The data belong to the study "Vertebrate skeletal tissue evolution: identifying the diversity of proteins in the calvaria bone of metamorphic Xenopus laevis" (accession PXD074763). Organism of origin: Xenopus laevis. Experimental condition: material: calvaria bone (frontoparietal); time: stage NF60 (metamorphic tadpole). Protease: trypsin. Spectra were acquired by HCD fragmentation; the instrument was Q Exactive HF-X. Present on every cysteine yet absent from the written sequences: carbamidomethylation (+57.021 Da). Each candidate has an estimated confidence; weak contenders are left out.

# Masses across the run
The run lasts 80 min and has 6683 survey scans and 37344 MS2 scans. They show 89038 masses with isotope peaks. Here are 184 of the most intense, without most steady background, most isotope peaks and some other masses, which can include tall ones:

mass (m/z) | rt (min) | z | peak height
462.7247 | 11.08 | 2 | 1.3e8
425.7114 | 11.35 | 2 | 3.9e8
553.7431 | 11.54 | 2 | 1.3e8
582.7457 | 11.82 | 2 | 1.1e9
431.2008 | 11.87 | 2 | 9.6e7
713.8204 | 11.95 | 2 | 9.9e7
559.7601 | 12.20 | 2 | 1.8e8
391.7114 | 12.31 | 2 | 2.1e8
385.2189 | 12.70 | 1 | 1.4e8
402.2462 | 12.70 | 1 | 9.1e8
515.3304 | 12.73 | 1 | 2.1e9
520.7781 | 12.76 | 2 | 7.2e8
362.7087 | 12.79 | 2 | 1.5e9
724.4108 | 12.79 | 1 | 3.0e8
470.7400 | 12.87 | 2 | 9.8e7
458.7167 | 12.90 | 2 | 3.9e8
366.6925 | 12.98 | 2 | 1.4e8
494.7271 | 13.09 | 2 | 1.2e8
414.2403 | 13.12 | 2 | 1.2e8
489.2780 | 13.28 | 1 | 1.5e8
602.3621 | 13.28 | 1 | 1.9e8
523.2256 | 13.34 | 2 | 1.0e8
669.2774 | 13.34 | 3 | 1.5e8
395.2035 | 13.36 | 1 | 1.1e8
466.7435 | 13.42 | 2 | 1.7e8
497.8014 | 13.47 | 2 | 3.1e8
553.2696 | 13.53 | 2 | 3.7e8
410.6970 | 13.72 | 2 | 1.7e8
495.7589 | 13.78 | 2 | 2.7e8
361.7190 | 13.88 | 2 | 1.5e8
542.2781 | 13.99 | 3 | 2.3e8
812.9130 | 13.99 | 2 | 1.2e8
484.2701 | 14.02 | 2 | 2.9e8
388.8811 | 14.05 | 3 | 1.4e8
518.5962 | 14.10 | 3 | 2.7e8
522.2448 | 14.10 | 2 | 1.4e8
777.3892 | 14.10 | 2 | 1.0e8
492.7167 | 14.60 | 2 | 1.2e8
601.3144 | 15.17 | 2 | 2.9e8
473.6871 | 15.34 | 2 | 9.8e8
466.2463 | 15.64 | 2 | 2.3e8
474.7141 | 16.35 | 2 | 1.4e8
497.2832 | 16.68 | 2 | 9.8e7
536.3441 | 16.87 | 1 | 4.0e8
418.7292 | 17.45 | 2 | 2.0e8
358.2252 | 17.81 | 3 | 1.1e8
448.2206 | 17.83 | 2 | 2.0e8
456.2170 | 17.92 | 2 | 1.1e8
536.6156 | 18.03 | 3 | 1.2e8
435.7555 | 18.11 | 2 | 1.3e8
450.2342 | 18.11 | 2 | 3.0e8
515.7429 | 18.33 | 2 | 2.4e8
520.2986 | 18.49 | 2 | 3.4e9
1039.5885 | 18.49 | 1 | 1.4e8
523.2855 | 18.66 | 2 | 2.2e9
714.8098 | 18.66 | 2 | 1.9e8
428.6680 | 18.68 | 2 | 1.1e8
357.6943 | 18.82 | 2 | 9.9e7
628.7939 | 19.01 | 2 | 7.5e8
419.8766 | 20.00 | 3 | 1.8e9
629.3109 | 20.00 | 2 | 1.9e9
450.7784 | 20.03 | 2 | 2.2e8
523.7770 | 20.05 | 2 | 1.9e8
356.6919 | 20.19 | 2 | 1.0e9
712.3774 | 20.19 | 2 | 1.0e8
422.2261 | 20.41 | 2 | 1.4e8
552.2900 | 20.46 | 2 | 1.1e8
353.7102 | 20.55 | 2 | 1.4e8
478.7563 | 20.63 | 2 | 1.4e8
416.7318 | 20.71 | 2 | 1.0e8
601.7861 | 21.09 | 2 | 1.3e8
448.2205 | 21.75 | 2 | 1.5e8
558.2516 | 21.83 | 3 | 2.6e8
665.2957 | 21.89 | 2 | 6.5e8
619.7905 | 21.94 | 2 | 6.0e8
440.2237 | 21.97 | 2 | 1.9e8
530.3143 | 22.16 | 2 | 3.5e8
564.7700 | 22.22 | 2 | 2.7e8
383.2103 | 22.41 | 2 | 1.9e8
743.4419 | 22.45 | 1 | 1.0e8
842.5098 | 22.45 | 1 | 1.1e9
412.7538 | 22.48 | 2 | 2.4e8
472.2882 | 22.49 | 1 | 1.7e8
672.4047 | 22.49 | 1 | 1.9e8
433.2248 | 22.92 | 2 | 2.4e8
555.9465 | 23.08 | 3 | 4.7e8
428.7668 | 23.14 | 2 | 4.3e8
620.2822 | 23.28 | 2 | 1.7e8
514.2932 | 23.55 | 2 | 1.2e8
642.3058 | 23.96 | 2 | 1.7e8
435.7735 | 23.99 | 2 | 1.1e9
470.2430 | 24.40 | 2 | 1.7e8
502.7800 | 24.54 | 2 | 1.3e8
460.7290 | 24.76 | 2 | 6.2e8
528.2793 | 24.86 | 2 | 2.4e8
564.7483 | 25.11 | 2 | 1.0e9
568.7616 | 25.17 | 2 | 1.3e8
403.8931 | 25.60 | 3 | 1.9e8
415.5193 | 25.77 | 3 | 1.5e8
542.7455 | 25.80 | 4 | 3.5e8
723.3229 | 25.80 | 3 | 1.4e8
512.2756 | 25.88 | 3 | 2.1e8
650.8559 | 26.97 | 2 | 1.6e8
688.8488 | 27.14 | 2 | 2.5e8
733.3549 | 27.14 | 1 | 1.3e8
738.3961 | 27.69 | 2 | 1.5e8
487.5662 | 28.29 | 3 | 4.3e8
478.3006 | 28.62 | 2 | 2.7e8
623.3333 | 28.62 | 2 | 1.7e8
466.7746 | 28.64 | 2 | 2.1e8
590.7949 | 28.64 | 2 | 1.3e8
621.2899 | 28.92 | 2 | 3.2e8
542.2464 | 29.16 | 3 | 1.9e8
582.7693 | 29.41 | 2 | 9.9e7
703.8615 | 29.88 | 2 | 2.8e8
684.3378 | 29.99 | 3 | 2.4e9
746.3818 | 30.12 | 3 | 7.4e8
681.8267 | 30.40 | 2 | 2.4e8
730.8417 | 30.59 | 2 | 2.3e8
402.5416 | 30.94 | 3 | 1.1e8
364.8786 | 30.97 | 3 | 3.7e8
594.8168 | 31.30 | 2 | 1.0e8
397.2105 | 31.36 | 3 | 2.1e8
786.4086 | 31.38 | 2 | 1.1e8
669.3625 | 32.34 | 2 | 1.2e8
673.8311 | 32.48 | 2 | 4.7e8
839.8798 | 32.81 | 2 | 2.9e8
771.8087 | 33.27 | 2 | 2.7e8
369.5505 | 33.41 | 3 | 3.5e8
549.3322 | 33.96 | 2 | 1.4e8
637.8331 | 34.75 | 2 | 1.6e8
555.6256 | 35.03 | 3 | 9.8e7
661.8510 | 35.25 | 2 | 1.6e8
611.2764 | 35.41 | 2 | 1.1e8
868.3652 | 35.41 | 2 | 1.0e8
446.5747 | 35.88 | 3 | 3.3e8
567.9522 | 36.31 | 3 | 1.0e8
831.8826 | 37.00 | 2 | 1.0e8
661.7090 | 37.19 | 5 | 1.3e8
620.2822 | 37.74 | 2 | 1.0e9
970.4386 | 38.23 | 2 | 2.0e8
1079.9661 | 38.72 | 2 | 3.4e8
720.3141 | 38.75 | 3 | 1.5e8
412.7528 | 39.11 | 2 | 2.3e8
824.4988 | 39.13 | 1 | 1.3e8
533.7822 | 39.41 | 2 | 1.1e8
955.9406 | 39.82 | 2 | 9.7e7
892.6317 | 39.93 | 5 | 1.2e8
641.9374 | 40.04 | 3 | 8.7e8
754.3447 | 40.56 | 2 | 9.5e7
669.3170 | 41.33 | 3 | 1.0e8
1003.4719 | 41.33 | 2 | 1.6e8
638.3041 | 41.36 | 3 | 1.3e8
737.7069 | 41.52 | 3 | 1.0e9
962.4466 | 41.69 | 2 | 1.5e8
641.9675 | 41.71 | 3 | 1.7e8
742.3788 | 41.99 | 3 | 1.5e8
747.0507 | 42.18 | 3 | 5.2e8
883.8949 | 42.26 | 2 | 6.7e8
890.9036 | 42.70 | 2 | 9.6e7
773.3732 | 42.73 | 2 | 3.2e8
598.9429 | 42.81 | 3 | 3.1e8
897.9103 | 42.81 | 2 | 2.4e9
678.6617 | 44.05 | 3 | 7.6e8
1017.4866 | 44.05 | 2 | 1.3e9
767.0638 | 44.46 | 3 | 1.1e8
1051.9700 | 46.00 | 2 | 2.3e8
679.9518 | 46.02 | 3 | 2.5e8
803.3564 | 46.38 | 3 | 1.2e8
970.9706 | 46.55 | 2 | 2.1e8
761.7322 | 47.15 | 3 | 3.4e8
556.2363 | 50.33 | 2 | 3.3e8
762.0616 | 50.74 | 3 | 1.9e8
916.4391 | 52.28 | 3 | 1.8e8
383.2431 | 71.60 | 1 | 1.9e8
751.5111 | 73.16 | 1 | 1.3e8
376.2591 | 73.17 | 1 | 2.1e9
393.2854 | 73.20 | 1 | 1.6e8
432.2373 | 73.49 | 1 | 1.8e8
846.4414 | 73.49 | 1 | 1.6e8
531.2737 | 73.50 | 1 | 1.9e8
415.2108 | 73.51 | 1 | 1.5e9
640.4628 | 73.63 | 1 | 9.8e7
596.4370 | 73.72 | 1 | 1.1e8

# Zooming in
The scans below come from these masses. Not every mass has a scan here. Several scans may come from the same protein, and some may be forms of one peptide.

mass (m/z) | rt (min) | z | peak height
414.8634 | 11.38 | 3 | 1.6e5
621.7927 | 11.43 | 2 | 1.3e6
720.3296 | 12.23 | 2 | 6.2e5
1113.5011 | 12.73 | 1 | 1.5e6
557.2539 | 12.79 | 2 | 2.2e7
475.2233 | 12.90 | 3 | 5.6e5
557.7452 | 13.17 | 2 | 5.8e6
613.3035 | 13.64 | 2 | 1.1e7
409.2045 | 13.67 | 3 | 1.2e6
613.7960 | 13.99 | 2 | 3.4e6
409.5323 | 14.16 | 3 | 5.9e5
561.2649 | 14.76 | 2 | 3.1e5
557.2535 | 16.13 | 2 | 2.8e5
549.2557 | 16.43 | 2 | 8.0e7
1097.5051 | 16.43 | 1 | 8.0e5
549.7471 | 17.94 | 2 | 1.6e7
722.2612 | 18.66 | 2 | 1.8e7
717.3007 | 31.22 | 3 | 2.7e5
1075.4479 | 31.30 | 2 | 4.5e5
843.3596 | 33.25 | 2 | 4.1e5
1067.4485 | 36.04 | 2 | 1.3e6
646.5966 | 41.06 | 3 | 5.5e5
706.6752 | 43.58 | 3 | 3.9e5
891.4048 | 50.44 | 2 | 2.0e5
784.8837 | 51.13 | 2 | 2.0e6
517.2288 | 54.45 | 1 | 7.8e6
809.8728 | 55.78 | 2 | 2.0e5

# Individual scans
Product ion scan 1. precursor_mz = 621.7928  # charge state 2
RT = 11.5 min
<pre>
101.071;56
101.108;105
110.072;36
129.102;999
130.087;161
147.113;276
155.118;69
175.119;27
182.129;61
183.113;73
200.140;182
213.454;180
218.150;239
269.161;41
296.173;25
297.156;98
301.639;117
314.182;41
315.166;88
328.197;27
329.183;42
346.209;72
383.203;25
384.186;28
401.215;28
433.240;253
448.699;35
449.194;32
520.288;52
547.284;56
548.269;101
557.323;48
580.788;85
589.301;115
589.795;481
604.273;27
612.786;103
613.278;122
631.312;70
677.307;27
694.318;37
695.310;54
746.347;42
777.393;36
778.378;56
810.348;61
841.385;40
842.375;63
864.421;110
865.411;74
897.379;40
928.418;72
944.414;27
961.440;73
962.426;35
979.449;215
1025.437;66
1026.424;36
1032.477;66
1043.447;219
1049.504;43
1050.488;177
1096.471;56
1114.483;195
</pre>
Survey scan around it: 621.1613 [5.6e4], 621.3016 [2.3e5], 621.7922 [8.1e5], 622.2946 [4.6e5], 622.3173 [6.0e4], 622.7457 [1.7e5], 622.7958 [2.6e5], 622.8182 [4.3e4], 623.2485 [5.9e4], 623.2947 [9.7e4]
Candidates:
1. KANSFM[Oxidation]N[Deamidated]SQAK (confidence 0.98)
Fragment ions:
m/z 129.102: y1-H2O
m/z 589.795: prec-CH4SO^2+
m/z 147.113: y1
m/z 433.240: y4
m/z 218.150: y2
m/z 1043.447: y9
m/z 979.449: y9-CH4SO
m/z 1114.483: y10
m/z 200.140: b2
m/z 1050.488: y10-CH4SO
m/z 130.087: y1-NH3
m/z 613.278: prec-NH3^2+
m/z 101.108: a1
m/z 612.786: prec-H2O^2+
m/z 548.269: y5
m/z 297.156: b3-NH3
m/z 865.411: y8-CH4SO
m/z 183.113: b2-NH3
m/z 961.440: b9-CH4SO
m/z 346.209: y3
m/z 1032.477: b10-CH4SO
m/z 1025.437: b9
m/z 842.375: y7
m/z 810.348: b7
m/z 182.129: b2-H2O
m/z 778.378: y7-CH4SO
m/z 1096.471: b10
m/z 101.071: immonium Q
m/z 746.347: b7-CH4SO
m/z 329.183: y3-NH3
m/z 314.182: b3
m/z 897.379: b8
m/z 1026.424: y9-NH3
m/z 449.194: b8^2+
m/z 401.215: b4
m/z 384.186: b4-NH3
m/z 677.307: b6-H2O
m/z 328.197: y3-H2O
m/z 383.203: b4-H2O
m/z 296.173: b3-H2O

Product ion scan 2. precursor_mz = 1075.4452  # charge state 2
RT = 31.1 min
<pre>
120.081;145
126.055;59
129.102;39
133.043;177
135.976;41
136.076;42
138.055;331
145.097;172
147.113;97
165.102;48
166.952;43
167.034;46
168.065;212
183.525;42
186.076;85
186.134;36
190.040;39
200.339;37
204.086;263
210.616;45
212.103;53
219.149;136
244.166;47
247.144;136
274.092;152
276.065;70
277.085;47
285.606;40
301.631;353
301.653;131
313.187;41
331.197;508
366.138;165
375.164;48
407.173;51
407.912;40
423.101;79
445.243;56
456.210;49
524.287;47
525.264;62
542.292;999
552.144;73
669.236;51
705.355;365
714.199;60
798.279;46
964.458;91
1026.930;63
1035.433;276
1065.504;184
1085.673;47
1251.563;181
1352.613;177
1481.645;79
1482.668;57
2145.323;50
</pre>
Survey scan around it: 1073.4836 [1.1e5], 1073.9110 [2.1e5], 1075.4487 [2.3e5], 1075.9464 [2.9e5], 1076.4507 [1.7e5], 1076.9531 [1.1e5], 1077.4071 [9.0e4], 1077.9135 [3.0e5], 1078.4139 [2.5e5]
Candidates:
1. VFCDM[Oxidation]ETGETCVYPNPSK (confidence 0.99)
Fragment ions:
m/z 542.292: y5
m/z 331.197: y3
m/z 705.355: y6
m/z 1065.504: y9
m/z 1251.563: y11
m/z 133.043: immonium C(cam)
m/z 1352.613: y12
m/z 120.081: immonium F
m/z 247.144: b2
m/z 219.149: a2
m/z 147.113: y1
m/z 964.458: y8
m/z 1481.645: y13
m/z 423.101: int. CDM[Oxidation]
m/z 552.144: int. CDM[Oxidation]E
m/z 276.065: int. CD
m/z 525.264: y5-NH3
m/z 445.243: y4
m/z 212.103: int. PN
m/z 407.173: b3
m/z 669.236: b5
m/z 375.164: int. YPN
m/z 524.287: y5-H2O
m/z 277.085: int. M[Oxidation]E
m/z 798.279: b6
m/z 136.076: immonium Y
m/z 313.187: y3-H2O
m/z 129.102: y1-H2O

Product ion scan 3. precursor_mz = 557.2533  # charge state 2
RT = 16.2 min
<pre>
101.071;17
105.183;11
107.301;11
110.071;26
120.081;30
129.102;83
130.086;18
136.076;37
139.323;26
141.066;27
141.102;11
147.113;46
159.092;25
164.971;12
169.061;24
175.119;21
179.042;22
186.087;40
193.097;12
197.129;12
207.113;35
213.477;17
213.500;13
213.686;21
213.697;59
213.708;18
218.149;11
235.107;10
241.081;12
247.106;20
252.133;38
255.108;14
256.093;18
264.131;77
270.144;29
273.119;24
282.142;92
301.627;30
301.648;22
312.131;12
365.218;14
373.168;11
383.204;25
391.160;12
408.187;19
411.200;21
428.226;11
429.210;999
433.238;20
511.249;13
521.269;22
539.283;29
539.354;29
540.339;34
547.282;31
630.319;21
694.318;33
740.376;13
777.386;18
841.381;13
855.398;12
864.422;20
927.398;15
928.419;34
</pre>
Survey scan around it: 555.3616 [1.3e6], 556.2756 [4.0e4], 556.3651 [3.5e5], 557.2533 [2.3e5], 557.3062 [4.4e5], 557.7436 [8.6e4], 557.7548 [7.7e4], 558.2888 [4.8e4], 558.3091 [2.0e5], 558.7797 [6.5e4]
Relative to scan 1, the neutral mass is about 129.08 Da lighter. Shared peaks include scan 1's y1, y2 and y4.
Candidates:
1. ANSFM[Oxidation]NSQAK (confidence 0.90)
Fragment ions:
m/z 129.102: y1-H2O
m/z 147.113: y1
m/z 186.087: b2
m/z 928.419: y8
m/z 694.318: y6
m/z 547.282: y5
m/z 120.081: immonium F
m/z 169.061: b2-NH3
m/z 273.119: b3
m/z 630.319: y6-CH4SO
m/z 433.238: y4
m/z 864.422: y8-CH4SO
m/z 130.086: y1-NH3
m/z 256.093: b3-NH3
m/z 777.386: y7-CH4SO
m/z 101.071: immonium Q
m/z 255.108: b3-H2O
m/z 841.381: y7
m/z 218.149: y2

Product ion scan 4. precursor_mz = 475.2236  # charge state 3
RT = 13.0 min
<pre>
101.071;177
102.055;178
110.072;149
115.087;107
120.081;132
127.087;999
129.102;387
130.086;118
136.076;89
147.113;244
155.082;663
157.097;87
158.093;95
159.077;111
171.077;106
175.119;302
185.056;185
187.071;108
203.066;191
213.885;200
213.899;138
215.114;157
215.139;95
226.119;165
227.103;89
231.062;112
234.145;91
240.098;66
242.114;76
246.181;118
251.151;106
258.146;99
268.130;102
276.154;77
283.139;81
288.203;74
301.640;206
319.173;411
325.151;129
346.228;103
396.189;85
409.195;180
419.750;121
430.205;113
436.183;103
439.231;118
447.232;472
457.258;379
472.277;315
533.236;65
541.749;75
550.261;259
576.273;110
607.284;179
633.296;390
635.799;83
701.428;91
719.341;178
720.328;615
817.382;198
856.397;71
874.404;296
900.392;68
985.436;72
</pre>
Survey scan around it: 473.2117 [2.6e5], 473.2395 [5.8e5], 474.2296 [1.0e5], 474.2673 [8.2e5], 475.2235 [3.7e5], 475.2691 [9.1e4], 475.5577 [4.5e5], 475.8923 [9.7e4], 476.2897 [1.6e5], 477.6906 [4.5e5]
Candidates:
1. GPP[Oxidation]GPQGPSGEQGSR (confidence 0.70)
Fragment ions:
m/z 127.087: a2
m/z 155.082: b2
m/z 720.328: y7
m/z 447.232: y4
m/z 319.173: y3
m/z 633.296: y6
m/z 175.119: y1
m/z 874.404: y9
m/z 550.261: b6
m/z 817.382: y8
m/z 409.195: y8^2+
m/z 607.284: b7
m/z 102.055: immonium E
m/z 101.071: immonium Q
m/z 226.119: int. PQ
m/z 215.114: y4-H2O^2+
m/z 325.151: b4
m/z 430.205: y4-NH3
m/z 159.077: int. GE-CO
m/z 576.273: y5
m/z 187.071: int. GE
m/z 171.077: int. P[Oxidation]G
m/z 268.130: b3
m/z 158.093: y1-NH3
m/z 396.189: int. P[Oxidation]GPQ
m/z 283.139: int. GPQ
m/z 242.114: int. GPS
m/z 541.749: y11-NH3^2+
m/z 985.436: y10-NH3
m/z 856.397: y9-H2O
m/z 533.236: b6-NH3

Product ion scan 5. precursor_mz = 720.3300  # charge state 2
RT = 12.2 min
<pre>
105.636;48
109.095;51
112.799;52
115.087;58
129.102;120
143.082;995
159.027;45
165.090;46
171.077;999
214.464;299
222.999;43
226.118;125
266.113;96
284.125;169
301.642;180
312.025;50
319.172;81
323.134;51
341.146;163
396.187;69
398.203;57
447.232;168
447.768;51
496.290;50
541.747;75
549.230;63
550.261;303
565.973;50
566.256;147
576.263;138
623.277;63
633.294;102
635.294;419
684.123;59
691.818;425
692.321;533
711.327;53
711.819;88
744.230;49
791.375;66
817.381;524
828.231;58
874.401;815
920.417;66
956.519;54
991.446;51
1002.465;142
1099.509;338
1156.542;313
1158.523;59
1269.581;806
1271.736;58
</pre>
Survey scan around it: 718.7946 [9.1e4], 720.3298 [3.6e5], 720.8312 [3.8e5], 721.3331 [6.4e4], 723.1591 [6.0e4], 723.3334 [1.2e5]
Candidates:
1. GP[Oxidation]P[Oxidation]GPQGPSGEQGSR (confidence 0.90)
Fragment ions:
m/z 171.077: b2
m/z 143.082: a2
m/z 874.401: y9
m/z 1269.581: y13
m/z 692.321: y14^2+ iso1
m/z 817.381: y8
m/z 691.818: y14^2+
m/z 635.294: y13^2+
m/z 1099.509: y11
m/z 1156.542: y12
m/z 550.261: y11^2+
m/z 284.125: b3
m/z 447.232: y4
m/z 341.146: b4
m/z 566.256: b6
m/z 1002.465: y10
m/z 226.118: int. PQ
m/z 633.294: y6
m/z 266.113: b3-H2O
m/z 711.819: prec-NH3^2+
m/z 319.172: y3
m/z 541.747: y11-NH3^2+
m/z 396.187: int. P[Oxidation]GPQ
m/z 549.230: b6-NH3
m/z 623.277: b7
m/z 711.327: prec-H2O^2+
m/z 323.134: b4-H2O

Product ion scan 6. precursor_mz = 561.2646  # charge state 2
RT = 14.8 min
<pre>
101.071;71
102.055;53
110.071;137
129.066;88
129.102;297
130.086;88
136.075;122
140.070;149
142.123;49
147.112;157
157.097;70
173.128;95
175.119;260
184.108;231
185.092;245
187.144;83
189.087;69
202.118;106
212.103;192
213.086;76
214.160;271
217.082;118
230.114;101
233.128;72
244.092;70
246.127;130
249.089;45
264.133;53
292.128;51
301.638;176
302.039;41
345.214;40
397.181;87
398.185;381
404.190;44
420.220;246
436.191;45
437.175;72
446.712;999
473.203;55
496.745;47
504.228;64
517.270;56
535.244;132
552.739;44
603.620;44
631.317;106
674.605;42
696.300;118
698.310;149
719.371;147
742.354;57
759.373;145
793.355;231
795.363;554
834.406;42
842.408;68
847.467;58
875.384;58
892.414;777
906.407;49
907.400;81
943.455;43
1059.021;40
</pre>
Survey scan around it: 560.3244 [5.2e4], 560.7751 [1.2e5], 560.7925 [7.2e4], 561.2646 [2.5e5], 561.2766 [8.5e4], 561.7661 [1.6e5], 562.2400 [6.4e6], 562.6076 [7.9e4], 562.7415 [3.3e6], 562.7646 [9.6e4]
Candidates:
1. QTPPYDSGTR (confidence 0.98)
Fragment ions:
m/z 446.712: y8^2+
m/z 892.414: y8
m/z 795.363: y7
m/z 398.185: y7^2+
m/z 175.119: y1
m/z 420.220: y4
m/z 212.103: b2-H2O
m/z 698.310: y6
m/z 535.244: y5
m/z 136.075: immonium Y
m/z 202.118: a2
m/z 230.114: b2
m/z 213.086: b2-NH3
m/z 101.071: a1
m/z 875.384: y8-NH3
m/z 473.203: int. PPYD

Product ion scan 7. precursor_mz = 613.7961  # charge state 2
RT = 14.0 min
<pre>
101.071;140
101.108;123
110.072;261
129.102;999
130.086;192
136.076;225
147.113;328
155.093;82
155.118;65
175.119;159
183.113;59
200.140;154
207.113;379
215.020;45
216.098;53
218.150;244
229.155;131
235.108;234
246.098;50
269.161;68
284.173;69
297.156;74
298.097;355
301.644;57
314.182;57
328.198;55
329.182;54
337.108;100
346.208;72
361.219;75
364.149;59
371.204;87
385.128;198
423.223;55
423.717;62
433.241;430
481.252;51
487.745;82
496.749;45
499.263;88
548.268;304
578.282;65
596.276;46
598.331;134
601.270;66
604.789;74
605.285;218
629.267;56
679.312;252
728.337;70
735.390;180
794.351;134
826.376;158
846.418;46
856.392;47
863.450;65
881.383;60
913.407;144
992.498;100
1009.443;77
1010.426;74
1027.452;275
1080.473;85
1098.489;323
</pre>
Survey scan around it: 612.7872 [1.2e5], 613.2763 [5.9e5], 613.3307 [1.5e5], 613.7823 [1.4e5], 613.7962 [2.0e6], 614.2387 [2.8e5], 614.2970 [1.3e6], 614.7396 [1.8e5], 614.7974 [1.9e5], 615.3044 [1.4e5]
Against scan 1, the neutral mass is about 15.99 Da lighter. The peaks in common include that scan's b2, b3, y1, y2, y3, y4 and y5. Shifted by that mass: that scan's b7 to 794.351, b8 to 881.383, b9 to 1009.443, b10 to 1080.473, y7 to 826.376.
Candidates:
1. KANSFMN[Deamidated]SQAK (confidence 0.99)
Fragment ions:
m/z 129.102: y1-H2O
m/z 433.241: y4
m/z 207.113: int. SF-CO
m/z 147.113: y1
m/z 1098.489: y10
m/z 548.268: y5
m/z 1027.452: y9
m/z 218.150: y2
m/z 235.108: int. SF
m/z 605.285: prec-NH3^2+
m/z 130.086: y1-NH3
m/z 826.376: y7
m/z 200.140: b2
m/z 913.407: y8
m/z 101.071: immonium Q
m/z 794.351: b7
m/z 101.108: a1
m/z 1080.473: b10
m/z 1009.443: b9
m/z 297.156: b3-NH3
m/z 1010.426: y9-NH3
m/z 604.789: prec-H2O^2+
m/z 346.208: y3
m/z 881.383: b8
m/z 183.113: b2-NH3
m/z 314.182: b3
m/z 328.198: y3-H2O
m/z 329.182: y3-NH3
m/z 216.098: int. SQ

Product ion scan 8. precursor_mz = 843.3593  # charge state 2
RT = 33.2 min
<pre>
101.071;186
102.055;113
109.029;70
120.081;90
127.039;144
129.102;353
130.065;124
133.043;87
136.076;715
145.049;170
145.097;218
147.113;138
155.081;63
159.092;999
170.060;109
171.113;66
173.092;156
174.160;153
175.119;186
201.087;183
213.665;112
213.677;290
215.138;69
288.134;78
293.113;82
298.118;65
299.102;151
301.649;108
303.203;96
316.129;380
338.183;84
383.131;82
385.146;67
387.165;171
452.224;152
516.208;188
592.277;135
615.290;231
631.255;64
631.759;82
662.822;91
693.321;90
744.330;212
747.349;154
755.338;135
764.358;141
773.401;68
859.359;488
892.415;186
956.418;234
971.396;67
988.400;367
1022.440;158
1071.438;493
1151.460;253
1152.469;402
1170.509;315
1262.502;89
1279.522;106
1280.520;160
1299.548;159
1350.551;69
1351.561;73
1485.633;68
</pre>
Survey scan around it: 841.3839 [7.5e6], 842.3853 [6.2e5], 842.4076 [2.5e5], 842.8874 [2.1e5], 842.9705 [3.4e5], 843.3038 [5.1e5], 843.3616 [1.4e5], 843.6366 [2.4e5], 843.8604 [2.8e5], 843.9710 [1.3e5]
Candidates:
1. AEWEVDSNYCEGVK (confidence 0.99)
Fragment ions:
m/z 159.092: immonium W
m/z 136.076: immonium Y
m/z 1071.438: y9
m/z 129.102: y1-H2O
m/z 1170.509: y10
m/z 956.418: y8
m/z 516.208: b4
m/z 201.087: b2
m/z 387.165: b3
m/z 1299.548: y11
m/z 173.092: a2
m/z 147.113: y1
m/z 592.277: y5
m/z 755.338: y6
m/z 102.055: immonium E
m/z 303.203: y3
m/z 133.043: immonium C(cam)
m/z 1485.633: y12

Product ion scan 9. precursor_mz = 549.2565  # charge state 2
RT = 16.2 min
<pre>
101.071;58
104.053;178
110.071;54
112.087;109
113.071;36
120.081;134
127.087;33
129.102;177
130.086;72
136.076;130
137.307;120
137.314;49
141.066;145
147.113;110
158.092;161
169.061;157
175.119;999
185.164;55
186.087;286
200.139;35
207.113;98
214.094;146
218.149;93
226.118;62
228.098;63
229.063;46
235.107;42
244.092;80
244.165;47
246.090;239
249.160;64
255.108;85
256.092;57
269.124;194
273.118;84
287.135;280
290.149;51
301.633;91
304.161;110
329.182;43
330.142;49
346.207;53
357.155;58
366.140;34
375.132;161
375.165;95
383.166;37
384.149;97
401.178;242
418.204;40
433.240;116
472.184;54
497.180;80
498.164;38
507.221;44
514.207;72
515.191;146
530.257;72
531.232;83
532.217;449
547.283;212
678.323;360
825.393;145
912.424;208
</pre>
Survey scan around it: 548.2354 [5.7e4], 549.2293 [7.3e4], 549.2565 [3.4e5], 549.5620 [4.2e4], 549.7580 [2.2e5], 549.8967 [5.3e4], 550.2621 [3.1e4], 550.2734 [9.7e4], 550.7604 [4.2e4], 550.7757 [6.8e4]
Compared with scan 3, this peptide measures about 15.99 Da lighter. Shared peaks include that scan's b2, b3, y1, y2, y4 and y5. Moved by the same mass: scan 3's y6 to 678.323, y7 to 825.393, y8 to 912.424.
Candidates:
1. ANSFMNSQAK (confidence 0.99)
Fragment ions:
m/z 678.323: y6
m/z 186.087: b2
m/z 287.135: int. SQA
m/z 401.178: int. NSQA
m/z 547.283: y5
m/z 912.424: y8
m/z 269.124: int. SQA-H2O
m/z 104.053: immonium M
m/z 129.102: y1-H2O
m/z 158.092: a2
m/z 169.061: b2-NH3
m/z 825.393: y7
m/z 120.081: immonium F
m/z 433.240: y4
m/z 147.113: y1
m/z 218.149: y2
m/z 255.108: b3-H2O
m/z 273.118: b3
m/z 130.086: y1-NH3
m/z 530.257: y5-NH3
m/z 101.071: immonium Q
m/z 256.092: b3-NH3
m/z 346.207: y3
m/z 330.142: int. NSQ
m/z 329.182: y3-NH3
m/z 200.139: y2-H2O

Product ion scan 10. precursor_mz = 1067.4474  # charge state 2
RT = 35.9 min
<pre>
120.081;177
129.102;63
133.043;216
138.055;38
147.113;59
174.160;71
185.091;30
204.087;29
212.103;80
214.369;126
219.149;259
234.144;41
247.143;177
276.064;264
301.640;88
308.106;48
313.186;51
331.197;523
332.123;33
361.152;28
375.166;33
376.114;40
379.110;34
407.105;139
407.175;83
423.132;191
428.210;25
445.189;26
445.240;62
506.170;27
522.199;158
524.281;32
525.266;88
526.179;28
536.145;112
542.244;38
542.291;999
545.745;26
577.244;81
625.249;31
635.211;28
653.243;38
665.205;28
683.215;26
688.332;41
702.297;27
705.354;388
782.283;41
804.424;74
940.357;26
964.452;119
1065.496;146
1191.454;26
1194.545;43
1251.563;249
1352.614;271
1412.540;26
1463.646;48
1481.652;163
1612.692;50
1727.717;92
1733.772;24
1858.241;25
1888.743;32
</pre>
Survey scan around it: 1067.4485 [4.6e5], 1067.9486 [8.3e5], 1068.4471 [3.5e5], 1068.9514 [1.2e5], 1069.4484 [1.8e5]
Compared with scan 2, the neutral mass is about 16.00 Da lighter. Shared peaks include that scan's y4, y5, y6, y8, y9, y11, y12 and y13. Moved by the same mass: scan 2's b5 to 653.243, b6 to 782.283.
Candidates:
1. VFCDMETGETCVYPNPSK (confidence 0.99)
Fragment ions:
m/z 542.291: y5
m/z 331.197: y3
m/z 705.354: y6
m/z 1352.614: y12
m/z 276.064: int. CD
m/z 219.149: a2
m/z 1251.563: y11
m/z 133.043: immonium C(cam)
m/z 423.132: int. FCD
m/z 120.081: immonium F
m/z 247.143: b2
m/z 1481.652: y13
m/z 522.199: b4
m/z 1065.496: y9
m/z 407.105: int. CDM
m/z 964.452: y8
m/z 536.145: int. CDME
m/z 1727.717: y15
m/z 525.266: y5-NH3
m/z 407.175: b3
m/z 212.103: int. PN
m/z 804.424: y7
m/z 129.102: y1-H2O
m/z 445.240: y4
m/z 147.113: y1
m/z 313.186: y3-H2O
m/z 1612.692: y14
m/z 1463.646: y13-H2O
m/z 308.106: int. FC
m/z 1194.545: y10
m/z 688.332: y6-NH3
m/z 782.283: b6
m/z 234.144: y2
m/z 376.114: int. DME
m/z 653.243: b5
m/z 375.166: int. YPN
m/z 524.281: y5-H2O
m/z 625.249: a5
m/z 185.091: int. PS
m/z 361.152: int. TCV
m/z 940.357: b8
m/z 428.210: y4-NH3

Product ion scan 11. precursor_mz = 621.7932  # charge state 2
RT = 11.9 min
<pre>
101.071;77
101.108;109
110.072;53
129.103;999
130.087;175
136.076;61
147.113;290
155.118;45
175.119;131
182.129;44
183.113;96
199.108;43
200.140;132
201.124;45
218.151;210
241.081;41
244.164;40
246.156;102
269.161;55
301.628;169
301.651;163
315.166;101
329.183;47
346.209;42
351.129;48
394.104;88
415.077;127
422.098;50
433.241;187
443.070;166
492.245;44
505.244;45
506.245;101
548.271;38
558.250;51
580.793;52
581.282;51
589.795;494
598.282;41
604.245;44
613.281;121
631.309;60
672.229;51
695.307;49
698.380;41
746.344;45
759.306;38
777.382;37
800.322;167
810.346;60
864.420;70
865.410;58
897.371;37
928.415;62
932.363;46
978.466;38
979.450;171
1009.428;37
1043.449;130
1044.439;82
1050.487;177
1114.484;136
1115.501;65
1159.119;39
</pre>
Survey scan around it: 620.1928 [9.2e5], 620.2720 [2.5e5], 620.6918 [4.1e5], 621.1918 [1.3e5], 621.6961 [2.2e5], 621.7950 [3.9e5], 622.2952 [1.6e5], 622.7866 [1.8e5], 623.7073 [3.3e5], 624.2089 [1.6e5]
The same precursor as scan 1 and at about the same time. A modification may sit on another residue here, which would move the fragments between the two sites. Shared peaks include scan 1's b7, b8, y1, y2, y3, y4, y9 and y10.
Candidates:
1. KAN[Deamidated]SFM[Oxidation]NSQAK (confidence 0.50)
2. KANSFM[Oxidation]N[Deamidated]SQAK (confidence 0.50)
Too few site-determining ions to place the modification firmly.
Fragment ions, taking the likeliest candidate:
m/z 129.103: y1-H2O
m/z 589.795: prec-CH4SO^2+
m/z 147.113: y1
m/z 218.151: y2
m/z 433.241: y4
m/z 1050.487: y10-CH4SO
m/z 130.087: y1-NH3
m/z 979.450: y9-CH4SO
m/z 1114.484: y10
m/z 200.140: b2
m/z 1043.449: y9
m/z 613.281: prec-NH3^2+
m/z 101.108: a1
m/z 315.166: b3
m/z 183.113: b2-NH3
m/z 101.071: immonium Q
m/z 864.420: y8-CH4SO
m/z 928.415: y8
m/z 810.346: b7
m/z 329.183: y3-NH3
m/z 746.344: b7-CH4SO
m/z 201.124: y2-NH3
m/z 182.129: b2-H2O
m/z 346.209: y3
m/z 897.371: b8

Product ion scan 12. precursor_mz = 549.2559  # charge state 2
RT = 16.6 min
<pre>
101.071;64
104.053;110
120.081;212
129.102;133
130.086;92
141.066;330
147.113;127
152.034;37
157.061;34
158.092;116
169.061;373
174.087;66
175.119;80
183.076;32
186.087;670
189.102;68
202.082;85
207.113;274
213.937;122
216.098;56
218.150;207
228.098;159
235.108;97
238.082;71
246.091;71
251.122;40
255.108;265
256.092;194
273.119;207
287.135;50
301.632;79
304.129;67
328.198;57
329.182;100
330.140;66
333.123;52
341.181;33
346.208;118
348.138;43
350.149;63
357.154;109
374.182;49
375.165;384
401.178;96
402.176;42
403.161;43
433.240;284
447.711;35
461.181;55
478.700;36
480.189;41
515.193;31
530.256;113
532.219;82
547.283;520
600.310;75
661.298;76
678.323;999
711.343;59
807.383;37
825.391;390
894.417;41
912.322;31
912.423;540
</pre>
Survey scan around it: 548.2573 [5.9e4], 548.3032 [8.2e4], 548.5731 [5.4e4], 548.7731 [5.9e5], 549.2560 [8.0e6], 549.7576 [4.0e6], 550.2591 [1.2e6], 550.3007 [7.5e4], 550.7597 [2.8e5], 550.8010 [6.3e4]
The same precursor as scan 9 and at about the same time. Shared peaks include that scan's y1, y2, y3, y4, y5, y6, y7 and y8.
Candidates:
1. ANSFMNSQAK (confidence 0.99)
Fragment ions:
m/z 678.323: y6
m/z 186.087: b2
m/z 912.423: y8
m/z 547.283: y5
m/z 825.391: y7
m/z 169.061: b2-NH3
m/z 433.240: y4
m/z 207.113: int. SF-CO
m/z 255.108: b3-H2O
m/z 120.081: immonium F
m/z 273.119: b3
m/z 218.150: y2
m/z 256.092: b3-NH3
m/z 129.102: y1-H2O
m/z 147.113: y1
m/z 346.208: y3
m/z 158.092: a2
m/z 530.256: y5-NH3
m/z 104.053: immonium M
m/z 329.182: y3-NH3
m/z 235.108: int. SF
m/z 401.178: int. NSQA
m/z 130.086: y1-NH3
m/z 202.082: int. NS
m/z 661.298: y6-NH3
m/z 246.091: int. MN
m/z 174.087: int. NS-CO
m/z 330.140: int. NSQ
m/z 101.071: immonium Q
m/z 328.198: y3-H2O
m/z 216.098: int. SQ
m/z 461.181: int. MNSQ
m/z 333.123: int. MNS
m/z 287.135: int. SQA
m/z 403.161: b4-NH3
m/z 402.176: b4-H2O
m/z 894.417: y8-H2O
m/z 480.189: int. NSFM
m/z 807.383: y7-H2O
m/z 447.711: y8-H2O^2+

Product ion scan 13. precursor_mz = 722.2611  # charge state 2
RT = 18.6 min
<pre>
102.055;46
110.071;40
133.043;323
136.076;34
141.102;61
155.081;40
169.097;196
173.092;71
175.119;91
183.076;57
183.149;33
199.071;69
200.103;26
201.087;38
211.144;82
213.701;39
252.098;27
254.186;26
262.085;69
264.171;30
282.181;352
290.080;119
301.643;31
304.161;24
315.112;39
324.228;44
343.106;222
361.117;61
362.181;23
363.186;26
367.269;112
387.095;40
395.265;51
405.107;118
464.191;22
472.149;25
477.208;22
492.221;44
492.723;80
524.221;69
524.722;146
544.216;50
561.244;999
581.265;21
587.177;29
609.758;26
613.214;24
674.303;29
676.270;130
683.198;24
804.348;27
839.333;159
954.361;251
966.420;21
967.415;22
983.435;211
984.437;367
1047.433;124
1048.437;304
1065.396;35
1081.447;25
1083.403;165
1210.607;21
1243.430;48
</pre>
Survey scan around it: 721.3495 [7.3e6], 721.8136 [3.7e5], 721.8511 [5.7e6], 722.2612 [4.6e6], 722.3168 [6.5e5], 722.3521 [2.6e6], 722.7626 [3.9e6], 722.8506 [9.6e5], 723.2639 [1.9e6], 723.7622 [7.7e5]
Candidates:
1. EACEDYDPCER (confidence 0.99)
Fragment ions:
m/z 561.244: y4
m/z 133.043: immonium C(cam)
m/z 954.361: y7
m/z 343.106: b3-H2O
m/z 1083.403: y8
m/z 839.333: y6
m/z 676.270: y5
m/z 290.080: int. CE
m/z 405.107: int. CED
m/z 175.119: y1
m/z 173.092: a2
m/z 262.085: int. CE-CO
m/z 361.117: b3
m/z 183.076: b2-H2O
m/z 544.216: y4-NH3
m/z 1243.430: y9
m/z 102.055: a1
m/z 387.095: int. CED-H2O
m/z 201.087: b2
m/z 1065.396: y8-H2O
m/z 136.076: immonium Y
m/z 587.177: b5-H2O
m/z 472.149: b4-H2O
m/z 613.214: y9-H2O^2+
m/z 304.161: y2
m/z 464.191: y3
Further peaks fit a co-eluting peptide: APLIPM[Oxidation]EHCTTR [z=2] - b2 169.097, b3 282.181, b4 395.265, y5 674.303, y8 1047.433

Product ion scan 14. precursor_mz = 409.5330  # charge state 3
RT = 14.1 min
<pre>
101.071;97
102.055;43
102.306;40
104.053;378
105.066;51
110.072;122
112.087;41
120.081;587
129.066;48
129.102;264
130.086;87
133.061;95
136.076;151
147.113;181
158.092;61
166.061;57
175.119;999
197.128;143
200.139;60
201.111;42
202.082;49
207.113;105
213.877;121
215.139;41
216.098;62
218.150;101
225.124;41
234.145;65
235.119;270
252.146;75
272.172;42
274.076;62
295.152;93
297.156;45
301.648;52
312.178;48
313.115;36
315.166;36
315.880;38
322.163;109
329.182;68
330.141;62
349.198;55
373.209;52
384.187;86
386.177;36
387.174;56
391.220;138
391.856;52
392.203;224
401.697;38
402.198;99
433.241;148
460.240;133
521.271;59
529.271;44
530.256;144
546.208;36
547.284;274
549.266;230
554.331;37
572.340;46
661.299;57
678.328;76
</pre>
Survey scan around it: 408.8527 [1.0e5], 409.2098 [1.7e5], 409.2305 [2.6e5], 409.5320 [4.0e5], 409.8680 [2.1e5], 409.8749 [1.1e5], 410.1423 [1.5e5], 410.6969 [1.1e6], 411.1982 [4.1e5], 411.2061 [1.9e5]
The same neutral mass as scan 7, at another charge and at about the same time. A modification may sit on another residue here, which would move the fragments between the two sites. Recurring here: that scan's b2, y1, y2 and y4.
Candidates:
1. KAN[Deamidated]SFMNSQAK (confidence 0.98)
Fragment ions:
m/z 120.081: immonium F
m/z 104.053: immonium M
m/z 547.284: y5
m/z 129.102: y1-H2O
m/z 549.266: b5
m/z 147.113: y1
m/z 433.241: y4
m/z 530.256: y5-NH3
m/z 218.150: y2
m/z 402.198: b4
m/z 101.071: immonium Q
m/z 130.086: y1-NH3
m/z 384.187: b4-H2O
m/z 678.328: y6
m/z 329.182: y3-NH3
m/z 330.141: int. NSQ
m/z 200.139: b2
m/z 521.271: a5
m/z 661.299: y6-NH3
m/z 297.156: b3-H2O
m/z 529.271: y5-H2O
m/z 315.166: b3

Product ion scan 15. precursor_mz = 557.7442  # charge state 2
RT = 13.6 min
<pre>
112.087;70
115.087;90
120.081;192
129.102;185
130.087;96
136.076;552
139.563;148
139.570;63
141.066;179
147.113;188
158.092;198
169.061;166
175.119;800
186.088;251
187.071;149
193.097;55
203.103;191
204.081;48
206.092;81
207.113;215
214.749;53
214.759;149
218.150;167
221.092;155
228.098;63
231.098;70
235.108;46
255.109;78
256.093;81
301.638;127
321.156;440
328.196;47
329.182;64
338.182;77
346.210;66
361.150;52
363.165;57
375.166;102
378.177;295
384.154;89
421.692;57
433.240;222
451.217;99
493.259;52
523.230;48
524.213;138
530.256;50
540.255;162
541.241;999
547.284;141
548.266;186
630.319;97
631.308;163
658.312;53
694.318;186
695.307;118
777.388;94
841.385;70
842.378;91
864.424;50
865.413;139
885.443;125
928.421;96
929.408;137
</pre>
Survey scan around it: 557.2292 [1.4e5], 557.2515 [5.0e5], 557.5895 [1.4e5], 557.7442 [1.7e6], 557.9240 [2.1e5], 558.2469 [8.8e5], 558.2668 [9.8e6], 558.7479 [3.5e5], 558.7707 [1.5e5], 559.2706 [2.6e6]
Compared with scan 3, this peptide measures about 0.98 Da heavier. Recurring here: that scan's b2, y1, y2 and y4. Shifted by that mass: scan 3's y5 to 548.266, y6 to 695.307, y7 to 842.378, y8 to 929.408.
Candidates:
1. ANSFM[Oxidation]N[Deamidated]SQAK (confidence 0.90)
Fragment ions:
m/z 186.088: b2
m/z 433.240: y4
m/z 158.092: a2
m/z 120.081: immonium F
m/z 147.113: y1
m/z 548.266: y5
m/z 129.102: y1-H2O
m/z 218.150: y2
m/z 169.061: b2-NH3
m/z 631.308: y6-CH4SO
m/z 929.408: y8
m/z 695.307: y6
m/z 130.087: y1-NH3
m/z 842.378: y7
m/z 256.093: b3-NH3
m/z 255.109: b3-H2O
m/z 346.210: y3
m/z 329.182: y3-NH3
m/z 421.692: y7^2+
m/z 530.256: y5-H2O
m/z 328.196: y3-H2O

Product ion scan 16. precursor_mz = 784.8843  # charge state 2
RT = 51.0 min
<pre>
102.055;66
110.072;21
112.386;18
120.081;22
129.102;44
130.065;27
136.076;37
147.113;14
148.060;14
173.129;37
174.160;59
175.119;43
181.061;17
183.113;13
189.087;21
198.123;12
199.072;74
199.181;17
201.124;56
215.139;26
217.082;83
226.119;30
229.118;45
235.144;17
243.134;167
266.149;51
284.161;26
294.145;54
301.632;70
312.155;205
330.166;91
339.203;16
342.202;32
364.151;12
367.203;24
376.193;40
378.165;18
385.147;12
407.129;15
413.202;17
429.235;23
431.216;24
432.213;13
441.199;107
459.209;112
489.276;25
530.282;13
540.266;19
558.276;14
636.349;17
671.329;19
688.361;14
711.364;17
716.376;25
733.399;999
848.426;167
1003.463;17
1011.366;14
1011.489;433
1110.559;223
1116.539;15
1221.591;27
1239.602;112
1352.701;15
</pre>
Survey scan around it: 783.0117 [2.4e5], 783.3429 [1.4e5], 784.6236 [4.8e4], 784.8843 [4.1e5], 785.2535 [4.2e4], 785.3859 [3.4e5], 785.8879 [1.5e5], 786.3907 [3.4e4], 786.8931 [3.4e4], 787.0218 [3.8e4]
Candidates:
1. ESLEVYDPFLNSR (confidence 0.99)
Fragment ions:
m/z 733.399: y6
m/z 1011.489: y8
m/z 1110.559: y9
m/z 312.155: b3-H2O
m/z 243.134: int. LE
m/z 848.426: y7
m/z 459.209: b4
m/z 1239.602: y10
m/z 441.199: b4-H2O
m/z 330.166: b3
m/z 217.082: b2
m/z 199.072: b2-H2O
m/z 102.055: a1
m/z 201.124: int. SL
m/z 229.118: int. EV
m/z 175.119: y1
m/z 376.193: y3
m/z 136.076: immonium Y
m/z 173.129: int. SL-CO
m/z 342.202: int. LEV
m/z 1221.591: y10-H2O
m/z 215.139: int. LE-CO
m/z 489.276: y4
m/z 716.376: y6-NH3
m/z 431.216: a4
m/z 367.203: y6^2+
m/z 429.235: int. SLEV
m/z 120.081: immonium F
m/z 189.087: a2
m/z 540.266: b5-H2O
m/z 378.165: int. VYD
m/z 636.349: y5
m/z 558.276: b5
m/z 530.282: a5
m/z 183.113: int. SL-H2O

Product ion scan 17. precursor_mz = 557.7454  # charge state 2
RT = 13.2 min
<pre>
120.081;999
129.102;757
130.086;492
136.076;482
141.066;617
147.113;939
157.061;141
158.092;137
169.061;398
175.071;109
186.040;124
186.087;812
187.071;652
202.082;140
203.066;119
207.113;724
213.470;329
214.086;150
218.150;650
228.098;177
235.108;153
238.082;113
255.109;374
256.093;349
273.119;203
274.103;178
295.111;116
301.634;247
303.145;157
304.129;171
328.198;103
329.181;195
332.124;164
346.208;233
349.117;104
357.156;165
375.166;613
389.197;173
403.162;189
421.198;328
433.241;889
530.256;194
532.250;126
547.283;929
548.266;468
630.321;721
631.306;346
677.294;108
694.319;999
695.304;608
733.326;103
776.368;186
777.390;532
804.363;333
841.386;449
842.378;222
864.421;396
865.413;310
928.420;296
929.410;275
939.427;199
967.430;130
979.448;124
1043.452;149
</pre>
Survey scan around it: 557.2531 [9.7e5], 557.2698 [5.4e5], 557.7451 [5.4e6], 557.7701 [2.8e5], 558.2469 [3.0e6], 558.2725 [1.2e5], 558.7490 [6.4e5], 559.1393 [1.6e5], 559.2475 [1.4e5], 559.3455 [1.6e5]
Same precursor as scan 15 and at about the same time. A modification may sit on another residue here, which would move the fragments between the two sites. Recurring here: scan 15's y1, y2, y3 and y4.
Candidates:
1. AN[Deamidated]SFM[Oxidation]NSQAK (confidence 0.85)
2. ANSFM[Oxidation]N[Deamidated]SQAK (confidence 0.05)
Too few site-determining ions to place the modification firmly.
Fragment ions, taking the likeliest candidate:
m/z 694.319: y6
m/z 120.081: immonium F
m/z 147.113: y1
m/z 547.283: y5
m/z 433.241: y4
m/z 129.102: y1-H2O
m/z 207.113: int. SF-CO
m/z 630.321: y6-CH4SO
m/z 187.071: b2
m/z 218.150: y2
m/z 777.390: y7-CH4SO
m/z 130.086: y1-NH3
m/z 841.386: y7
m/z 169.061: b2-H2O
m/z 864.421: y8-CH4SO
m/z 256.093: b3-H2O
m/z 421.198: y7^2+
m/z 928.420: y8
m/z 346.208: y3
m/z 329.181: y3-NH3
m/z 530.256: y5-NH3
m/z 403.162: b4-H2O
m/z 274.103: b3
m/z 389.197: y7-CH4SO^2+
m/z 235.108: int. SF
m/z 1043.452: y9
m/z 202.082: int. NS
m/z 979.448: y9-CH4SO
m/z 203.066: int. N[Deamidated]S
m/z 295.111: int. FM[Oxidation]
m/z 175.071: int. N[Deamidated]S-CO
m/z 677.294: y6-NH3
m/z 349.117: int. M[Oxidation]NS
m/z 328.198: y3-H2O

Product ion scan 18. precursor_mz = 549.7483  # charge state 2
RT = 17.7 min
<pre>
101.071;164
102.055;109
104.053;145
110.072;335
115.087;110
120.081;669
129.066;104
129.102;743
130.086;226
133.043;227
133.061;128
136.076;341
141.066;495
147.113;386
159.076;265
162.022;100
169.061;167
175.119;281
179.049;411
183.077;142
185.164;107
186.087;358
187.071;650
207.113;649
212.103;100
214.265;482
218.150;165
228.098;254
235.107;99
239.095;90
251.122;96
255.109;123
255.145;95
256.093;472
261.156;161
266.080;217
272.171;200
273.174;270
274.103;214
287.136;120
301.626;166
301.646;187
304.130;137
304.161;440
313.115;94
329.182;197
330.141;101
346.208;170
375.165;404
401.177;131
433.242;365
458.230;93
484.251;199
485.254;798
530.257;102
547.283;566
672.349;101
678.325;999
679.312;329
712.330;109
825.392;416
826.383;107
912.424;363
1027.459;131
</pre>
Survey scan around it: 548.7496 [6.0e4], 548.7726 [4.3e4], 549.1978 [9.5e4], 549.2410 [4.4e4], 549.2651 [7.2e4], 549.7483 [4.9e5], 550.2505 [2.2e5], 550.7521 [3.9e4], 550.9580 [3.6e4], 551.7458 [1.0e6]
Relative to scan 9, the neutral mass is about 0.98 Da heavier. Recurring here: that scan's y1, y2, y3, y4, y5, y6, y7 and y8. Moved by the same mass: that scan's b2 to 187.071, b3 to 274.103.
Candidates:
1. AN[Deamidated]SFMNSQAK (confidence 0.98)
Fragment ions:
m/z 678.325: y6
m/z 129.102: y1-H2O
m/z 120.081: immonium F
m/z 187.071: b2
m/z 547.283: y5
m/z 256.093: b3-H2O
m/z 825.392: y7
m/z 147.113: y1
m/z 433.242: y4
m/z 912.424: y8
m/z 159.076: a2
m/z 130.086: y1-NH3
m/z 274.103: b3
m/z 329.182: y3-NH3
m/z 346.208: y3
m/z 169.061: b2-H2O
m/z 218.150: y2
m/z 101.071: immonium Q
m/z 104.053: immonium M
m/z 401.177: int. NSQA
m/z 1027.459: y9
m/z 287.136: int. SQA
m/z 530.257: y5-NH3
m/z 330.141: int. NSQ

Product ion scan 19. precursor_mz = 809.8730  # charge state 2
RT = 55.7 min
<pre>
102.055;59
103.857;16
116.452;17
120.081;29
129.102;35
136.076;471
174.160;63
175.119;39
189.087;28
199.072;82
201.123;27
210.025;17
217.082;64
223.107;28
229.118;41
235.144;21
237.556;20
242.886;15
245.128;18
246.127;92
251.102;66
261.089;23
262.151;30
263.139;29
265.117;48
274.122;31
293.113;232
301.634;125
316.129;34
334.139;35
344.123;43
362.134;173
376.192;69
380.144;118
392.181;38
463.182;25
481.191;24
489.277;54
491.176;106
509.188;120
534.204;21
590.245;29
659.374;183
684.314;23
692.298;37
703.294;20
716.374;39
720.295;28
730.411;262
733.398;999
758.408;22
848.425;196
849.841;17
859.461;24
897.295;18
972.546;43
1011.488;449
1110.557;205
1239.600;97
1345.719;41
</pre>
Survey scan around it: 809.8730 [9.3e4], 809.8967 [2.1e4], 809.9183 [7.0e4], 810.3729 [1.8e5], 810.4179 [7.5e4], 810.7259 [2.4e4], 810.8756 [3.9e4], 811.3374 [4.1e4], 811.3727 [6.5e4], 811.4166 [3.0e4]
Candidates:
1. ESYEVYDPFLNSR (confidence 0.99)
Fragment ions:
m/z 733.398: y6
m/z 136.076: immonium Y
m/z 1011.488: y8
m/z 293.113: int. YE
m/z 1110.557: y9
m/z 848.425: y7
m/z 362.134: b3-H2O
m/z 509.188: b4
m/z 380.144: b3
m/z 491.176: b4-H2O
m/z 1239.600: y10
m/z 199.072: b2-H2O
m/z 376.192: y3
m/z 251.102: int. SY
m/z 217.082: b2
m/z 102.055: a1
m/z 489.277: y4
m/z 265.117: int. YE-CO
m/z 229.118: int. EV
m/z 716.374: y6-NH3
m/z 175.119: y1
m/z 392.181: int. YEV
m/z 262.151: y2
m/z 590.245: b5-H2O
m/z 263.139: int. VY
m/z 120.081: immonium F
m/z 223.107: int. SY-CO
m/z 189.087: a2
m/z 201.123: int. EV-CO
m/z 481.191: a4
m/z 235.144: int. VY-CO
m/z 245.128: int. PF

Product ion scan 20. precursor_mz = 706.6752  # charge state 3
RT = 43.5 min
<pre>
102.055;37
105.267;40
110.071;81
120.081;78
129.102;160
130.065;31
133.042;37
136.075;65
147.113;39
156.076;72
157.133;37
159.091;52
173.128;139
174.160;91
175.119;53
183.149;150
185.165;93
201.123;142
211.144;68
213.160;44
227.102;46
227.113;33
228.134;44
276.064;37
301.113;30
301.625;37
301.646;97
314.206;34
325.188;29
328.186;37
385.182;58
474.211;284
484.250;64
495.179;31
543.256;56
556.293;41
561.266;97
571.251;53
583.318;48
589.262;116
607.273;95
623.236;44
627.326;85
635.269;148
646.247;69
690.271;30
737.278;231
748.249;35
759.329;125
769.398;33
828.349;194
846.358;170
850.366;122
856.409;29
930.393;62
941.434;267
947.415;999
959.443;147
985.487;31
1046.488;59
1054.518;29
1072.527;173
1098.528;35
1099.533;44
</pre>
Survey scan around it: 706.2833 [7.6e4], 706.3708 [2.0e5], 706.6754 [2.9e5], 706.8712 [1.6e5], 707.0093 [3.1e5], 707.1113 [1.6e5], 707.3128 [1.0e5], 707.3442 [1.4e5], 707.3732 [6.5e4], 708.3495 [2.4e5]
Candidates:
1. YTHDELSILVPLNQCCR (confidence 0.99)
Fragment ions:
m/z 947.415: y7
m/z 474.211: y7^2+
m/z 941.434: b8-H2O
m/z 737.278: y5
m/z 828.349: b7-H2O
m/z 1072.527: b9
m/z 846.358: b7
m/z 183.149: int. PL-CO
m/z 959.443: b8
m/z 201.123: int. LS
m/z 173.128: int. LS-CO
m/z 759.329: b6
m/z 850.366: y6
m/z 185.165: int. LV-CO
m/z 110.071: immonium H
m/z 646.247: b5
m/z 211.144: int. PL
m/z 136.075: immonium Y
m/z 930.393: y7-NH3
m/z 1046.488: y8
m/z 175.119: y1
m/z 228.134: int. LN
m/z 213.160: int. LV
m/z 623.236: y4
m/z 102.055: immonium E
m/z 133.042: immonium C(cam)
m/z 314.206: int. LSI
m/z 495.179: y3
m/z 1054.518: b9-H2O
m/z 325.188: int. PLN

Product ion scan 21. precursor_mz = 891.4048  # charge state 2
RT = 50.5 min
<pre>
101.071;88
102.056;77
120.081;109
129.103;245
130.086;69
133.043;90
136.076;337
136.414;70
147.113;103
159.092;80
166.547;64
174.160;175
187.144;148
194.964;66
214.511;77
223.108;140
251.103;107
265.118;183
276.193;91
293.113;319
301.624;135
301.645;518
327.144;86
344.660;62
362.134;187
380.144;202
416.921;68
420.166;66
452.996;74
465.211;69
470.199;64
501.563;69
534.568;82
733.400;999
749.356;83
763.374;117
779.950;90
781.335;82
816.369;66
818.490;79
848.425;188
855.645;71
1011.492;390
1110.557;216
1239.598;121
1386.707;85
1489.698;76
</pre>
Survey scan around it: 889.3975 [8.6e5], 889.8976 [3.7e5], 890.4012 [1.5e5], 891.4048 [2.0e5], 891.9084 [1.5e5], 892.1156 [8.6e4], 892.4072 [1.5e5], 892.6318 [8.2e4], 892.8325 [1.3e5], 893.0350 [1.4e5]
Compared with scan 19, the neutral mass is about 163.06 Da heavier. The peaks in common include that scan's y6, y7, y8, y9 and y10. Shifted by that mass: that scan's b2 to 380.144 (b3 here).
Candidates:
1. YESYEVYDPFLNSR (confidence 0.99)
Fragment ions:
m/z 733.400: y6
m/z 1011.492: y8
m/z 136.076: immonium Y
m/z 293.113: b2
m/z 1110.557: y9
m/z 380.144: b3
m/z 848.425: y7
m/z 362.134: b3-H2O
m/z 265.118: a2
m/z 223.108: int. SY-CO
m/z 1239.598: y10
m/z 120.081: immonium F
m/z 251.103: int. SY
m/z 102.056: immonium E
m/z 1489.698: y12

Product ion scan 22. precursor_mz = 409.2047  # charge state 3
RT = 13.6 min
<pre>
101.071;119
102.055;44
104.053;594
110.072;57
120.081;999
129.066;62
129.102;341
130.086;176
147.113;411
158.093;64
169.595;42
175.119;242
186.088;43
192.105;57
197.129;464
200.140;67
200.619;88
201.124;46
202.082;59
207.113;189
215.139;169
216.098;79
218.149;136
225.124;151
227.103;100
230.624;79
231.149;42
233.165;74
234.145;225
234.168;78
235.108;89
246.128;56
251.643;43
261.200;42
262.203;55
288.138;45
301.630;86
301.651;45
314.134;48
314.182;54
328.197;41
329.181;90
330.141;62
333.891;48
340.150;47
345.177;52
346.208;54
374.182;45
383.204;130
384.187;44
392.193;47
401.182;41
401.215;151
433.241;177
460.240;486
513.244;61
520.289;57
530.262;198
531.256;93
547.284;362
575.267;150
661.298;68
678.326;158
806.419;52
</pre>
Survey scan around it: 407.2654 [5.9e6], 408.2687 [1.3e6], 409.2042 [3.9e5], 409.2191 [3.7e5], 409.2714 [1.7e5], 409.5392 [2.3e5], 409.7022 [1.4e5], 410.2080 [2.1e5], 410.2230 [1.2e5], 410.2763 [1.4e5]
Against scan 14, the neutral mass is about 0.98 Da lighter. Recurring here: that scan's b2, y1, y2, y4, y5 and y6. Moved by the same mass: that scan's b3 to 314.182, b4 to 401.215.
Candidates:
1. KANSFMNSQAK (confidence 0.99)
Fragment ions:
m/z 120.081: immonium F
m/z 104.053: immonium M
m/z 147.113: y1
m/z 547.284: y5
m/z 129.102: y1-H2O
m/z 207.113: int. SF-CO
m/z 433.241: y4
m/z 130.086: y1-NH3
m/z 678.326: y6
m/z 401.215: b4
m/z 218.149: y2
m/z 383.204: b4-H2O
m/z 101.071: immonium Q
m/z 531.256: b5-NH3
m/z 329.181: y3-NH3
m/z 235.108: int. SF
m/z 216.098: int. SQ
m/z 661.298: y6-NH3
m/z 200.140: b2
m/z 158.093: int. AN-CO
m/z 330.141: int. NSQ
m/z 202.082: int. NS
m/z 192.105: b4-H2O^2+
m/z 314.182: b3
m/z 346.208: y3
m/z 201.124: y2-NH3
m/z 384.187: b4-NH3
m/z 186.088: int. AN
m/z 328.197: y3-H2O

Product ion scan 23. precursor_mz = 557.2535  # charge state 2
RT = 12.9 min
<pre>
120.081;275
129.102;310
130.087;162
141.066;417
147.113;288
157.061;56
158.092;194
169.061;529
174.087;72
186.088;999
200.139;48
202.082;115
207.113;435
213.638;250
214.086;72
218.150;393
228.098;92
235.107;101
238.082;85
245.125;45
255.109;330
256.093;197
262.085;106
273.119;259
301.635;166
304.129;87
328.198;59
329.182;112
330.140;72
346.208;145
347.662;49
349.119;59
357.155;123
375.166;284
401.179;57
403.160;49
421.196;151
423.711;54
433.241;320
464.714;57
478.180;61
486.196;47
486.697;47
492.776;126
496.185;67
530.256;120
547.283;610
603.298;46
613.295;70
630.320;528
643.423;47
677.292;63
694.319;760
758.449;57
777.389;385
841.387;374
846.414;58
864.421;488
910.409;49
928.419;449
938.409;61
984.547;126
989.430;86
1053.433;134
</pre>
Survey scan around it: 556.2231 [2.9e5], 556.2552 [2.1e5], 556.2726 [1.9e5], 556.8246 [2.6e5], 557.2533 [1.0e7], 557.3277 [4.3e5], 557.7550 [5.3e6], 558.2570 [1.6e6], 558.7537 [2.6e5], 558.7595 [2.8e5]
The same precursor as scan 3, but 3 min earlier. The peaks in common include scan 3's b3, y1, y2, y4, y5, y6, y7 and y8.
Candidates:
1. ANSFM[Oxidation]NSQAK (confidence 0.99)
Fragment ions:
m/z 186.088: b2
m/z 694.319: y6
m/z 547.283: y5
m/z 169.061: b2-NH3
m/z 630.320: y6-CH4SO
m/z 864.421: y8-CH4SO
m/z 928.419: y8
m/z 207.113: int. SF-CO
m/z 218.150: y2
m/z 777.389: y7-CH4SO
m/z 841.387: y7
m/z 255.109: b3-H2O
m/z 433.241: y4
m/z 129.102: y1-H2O
m/z 147.113: y1
m/z 120.081: immonium F
m/z 273.119: b3
m/z 256.093: b3-NH3
m/z 158.092: a2
m/z 130.087: y1-NH3
m/z 421.196: y7^2+
m/z 346.208: y3
m/z 530.256: y5-NH3
m/z 202.082: int. NS
m/z 329.182: y3-NH3
m/z 262.085: int. M[Oxidation]N
m/z 235.107: int. SF
m/z 174.087: int. NS-CO
m/z 330.140: int. NSQ
m/z 496.185: int. NSFM[Oxidation]
m/z 677.292: y6-NH3
m/z 349.119: int. M[Oxidation]NS
m/z 328.198: y3-H2O
m/z 401.179: int. NSQA
m/z 464.714: y8^2+
m/z 347.662: y6^2+
m/z 403.160: b4-NH3
m/z 910.409: y8-H2O
m/z 200.139: y2-H2O
m/z 245.125: a3

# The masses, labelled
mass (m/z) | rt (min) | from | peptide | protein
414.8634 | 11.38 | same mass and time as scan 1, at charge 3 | KANSFM[Oxidation]N[Deamidated]SQAK | mgp.S
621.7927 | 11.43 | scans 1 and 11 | KANSFM[Oxidation]N[Deamidated]SQAK | mgp.S
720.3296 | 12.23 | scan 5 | GP[Oxidation]P[Oxidation]GPQGPSGEQGSR | col2a1
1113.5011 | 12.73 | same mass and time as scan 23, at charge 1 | ANSFM[Oxidation]NSQAK | mgp.S
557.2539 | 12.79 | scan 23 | ANSFM[Oxidation]NSQAK | mgp.S
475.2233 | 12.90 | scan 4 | GPP[Oxidation]GPQGPSGEQGSR (uncertain) | col2a1, if the peptide is right
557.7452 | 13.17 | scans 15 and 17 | ANSFM[Oxidation]N[Deamidated]SQAK | mgp.S
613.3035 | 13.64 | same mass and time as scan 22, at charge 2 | KANSFMNSQAK | mgp.S
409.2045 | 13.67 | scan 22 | KANSFMNSQAK | mgp.S
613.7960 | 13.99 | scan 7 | KANSFMN[Deamidated]SQAK | mgp.S
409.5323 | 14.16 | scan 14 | KAN[Deamidated]SFMNSQAK | mgp.S
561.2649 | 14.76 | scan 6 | QTPPYDSGTR | FAM20 C-terminal domain-containing protein (A0A974C145)
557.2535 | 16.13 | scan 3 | ANSFM[Oxidation]NSQAK | mgp.S
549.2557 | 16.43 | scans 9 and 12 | ANSFMNSQAK | mgp.S
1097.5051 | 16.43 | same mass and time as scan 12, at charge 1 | ANSFMNSQAK | mgp.S
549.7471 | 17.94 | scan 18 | AN[Deamidated]SFMNSQAK | mgp.S
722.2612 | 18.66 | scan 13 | EACEDYDPCER | a variant or close relative of mgp.S
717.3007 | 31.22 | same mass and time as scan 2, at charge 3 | VFCDM[Oxidation]ETGETCVYPNPSK | col2a1
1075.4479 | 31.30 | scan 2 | VFCDM[Oxidation]ETGETCVYPNPSK | col2a1
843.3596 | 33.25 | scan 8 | AEWEVDSNYCEGVK | FAM20 C-terminal domain-containing protein (A0A974C145)
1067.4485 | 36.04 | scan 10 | VFCDMETGETCVYPNPSK | col2a1
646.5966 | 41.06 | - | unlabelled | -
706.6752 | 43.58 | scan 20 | YTHDELSILVPLNQCCR | FAM20 C-terminal domain-containing protein (A0A974C145)
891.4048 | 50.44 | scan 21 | YESYEVYDPFLNSR | mgp.S
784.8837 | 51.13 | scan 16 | ESLEVYDPFLNSR | a variant or close relative of mgp.S
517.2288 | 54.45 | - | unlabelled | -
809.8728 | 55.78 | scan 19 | ESYEVYDPFLNSR | mgp.S

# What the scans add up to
- Scans 1, 3, 7, 9, 11, 12, 13, 14, 15, 16, 17, 18, 19, 21, 22 and 23: 6 peptides of Matrix Gla protein (mgp.S, A0A974D2Q9) or of its close relatives.
- Scans 2, 5 and 10: 2 peptides of Collagen alpha-1(II) chain (col2a1, Q91717). These scans cover residues 125-139 and 1312-1329 of its 1486 residues. Scan 4 may belong here too.
- Scans 6, 8 and 20: 3 peptides of FAM20 C-terminal domain-containing protein (XELAEV_18045286mg, A0A974C145). These scans cover residues 401-424 and 470-486 of its 571 residues.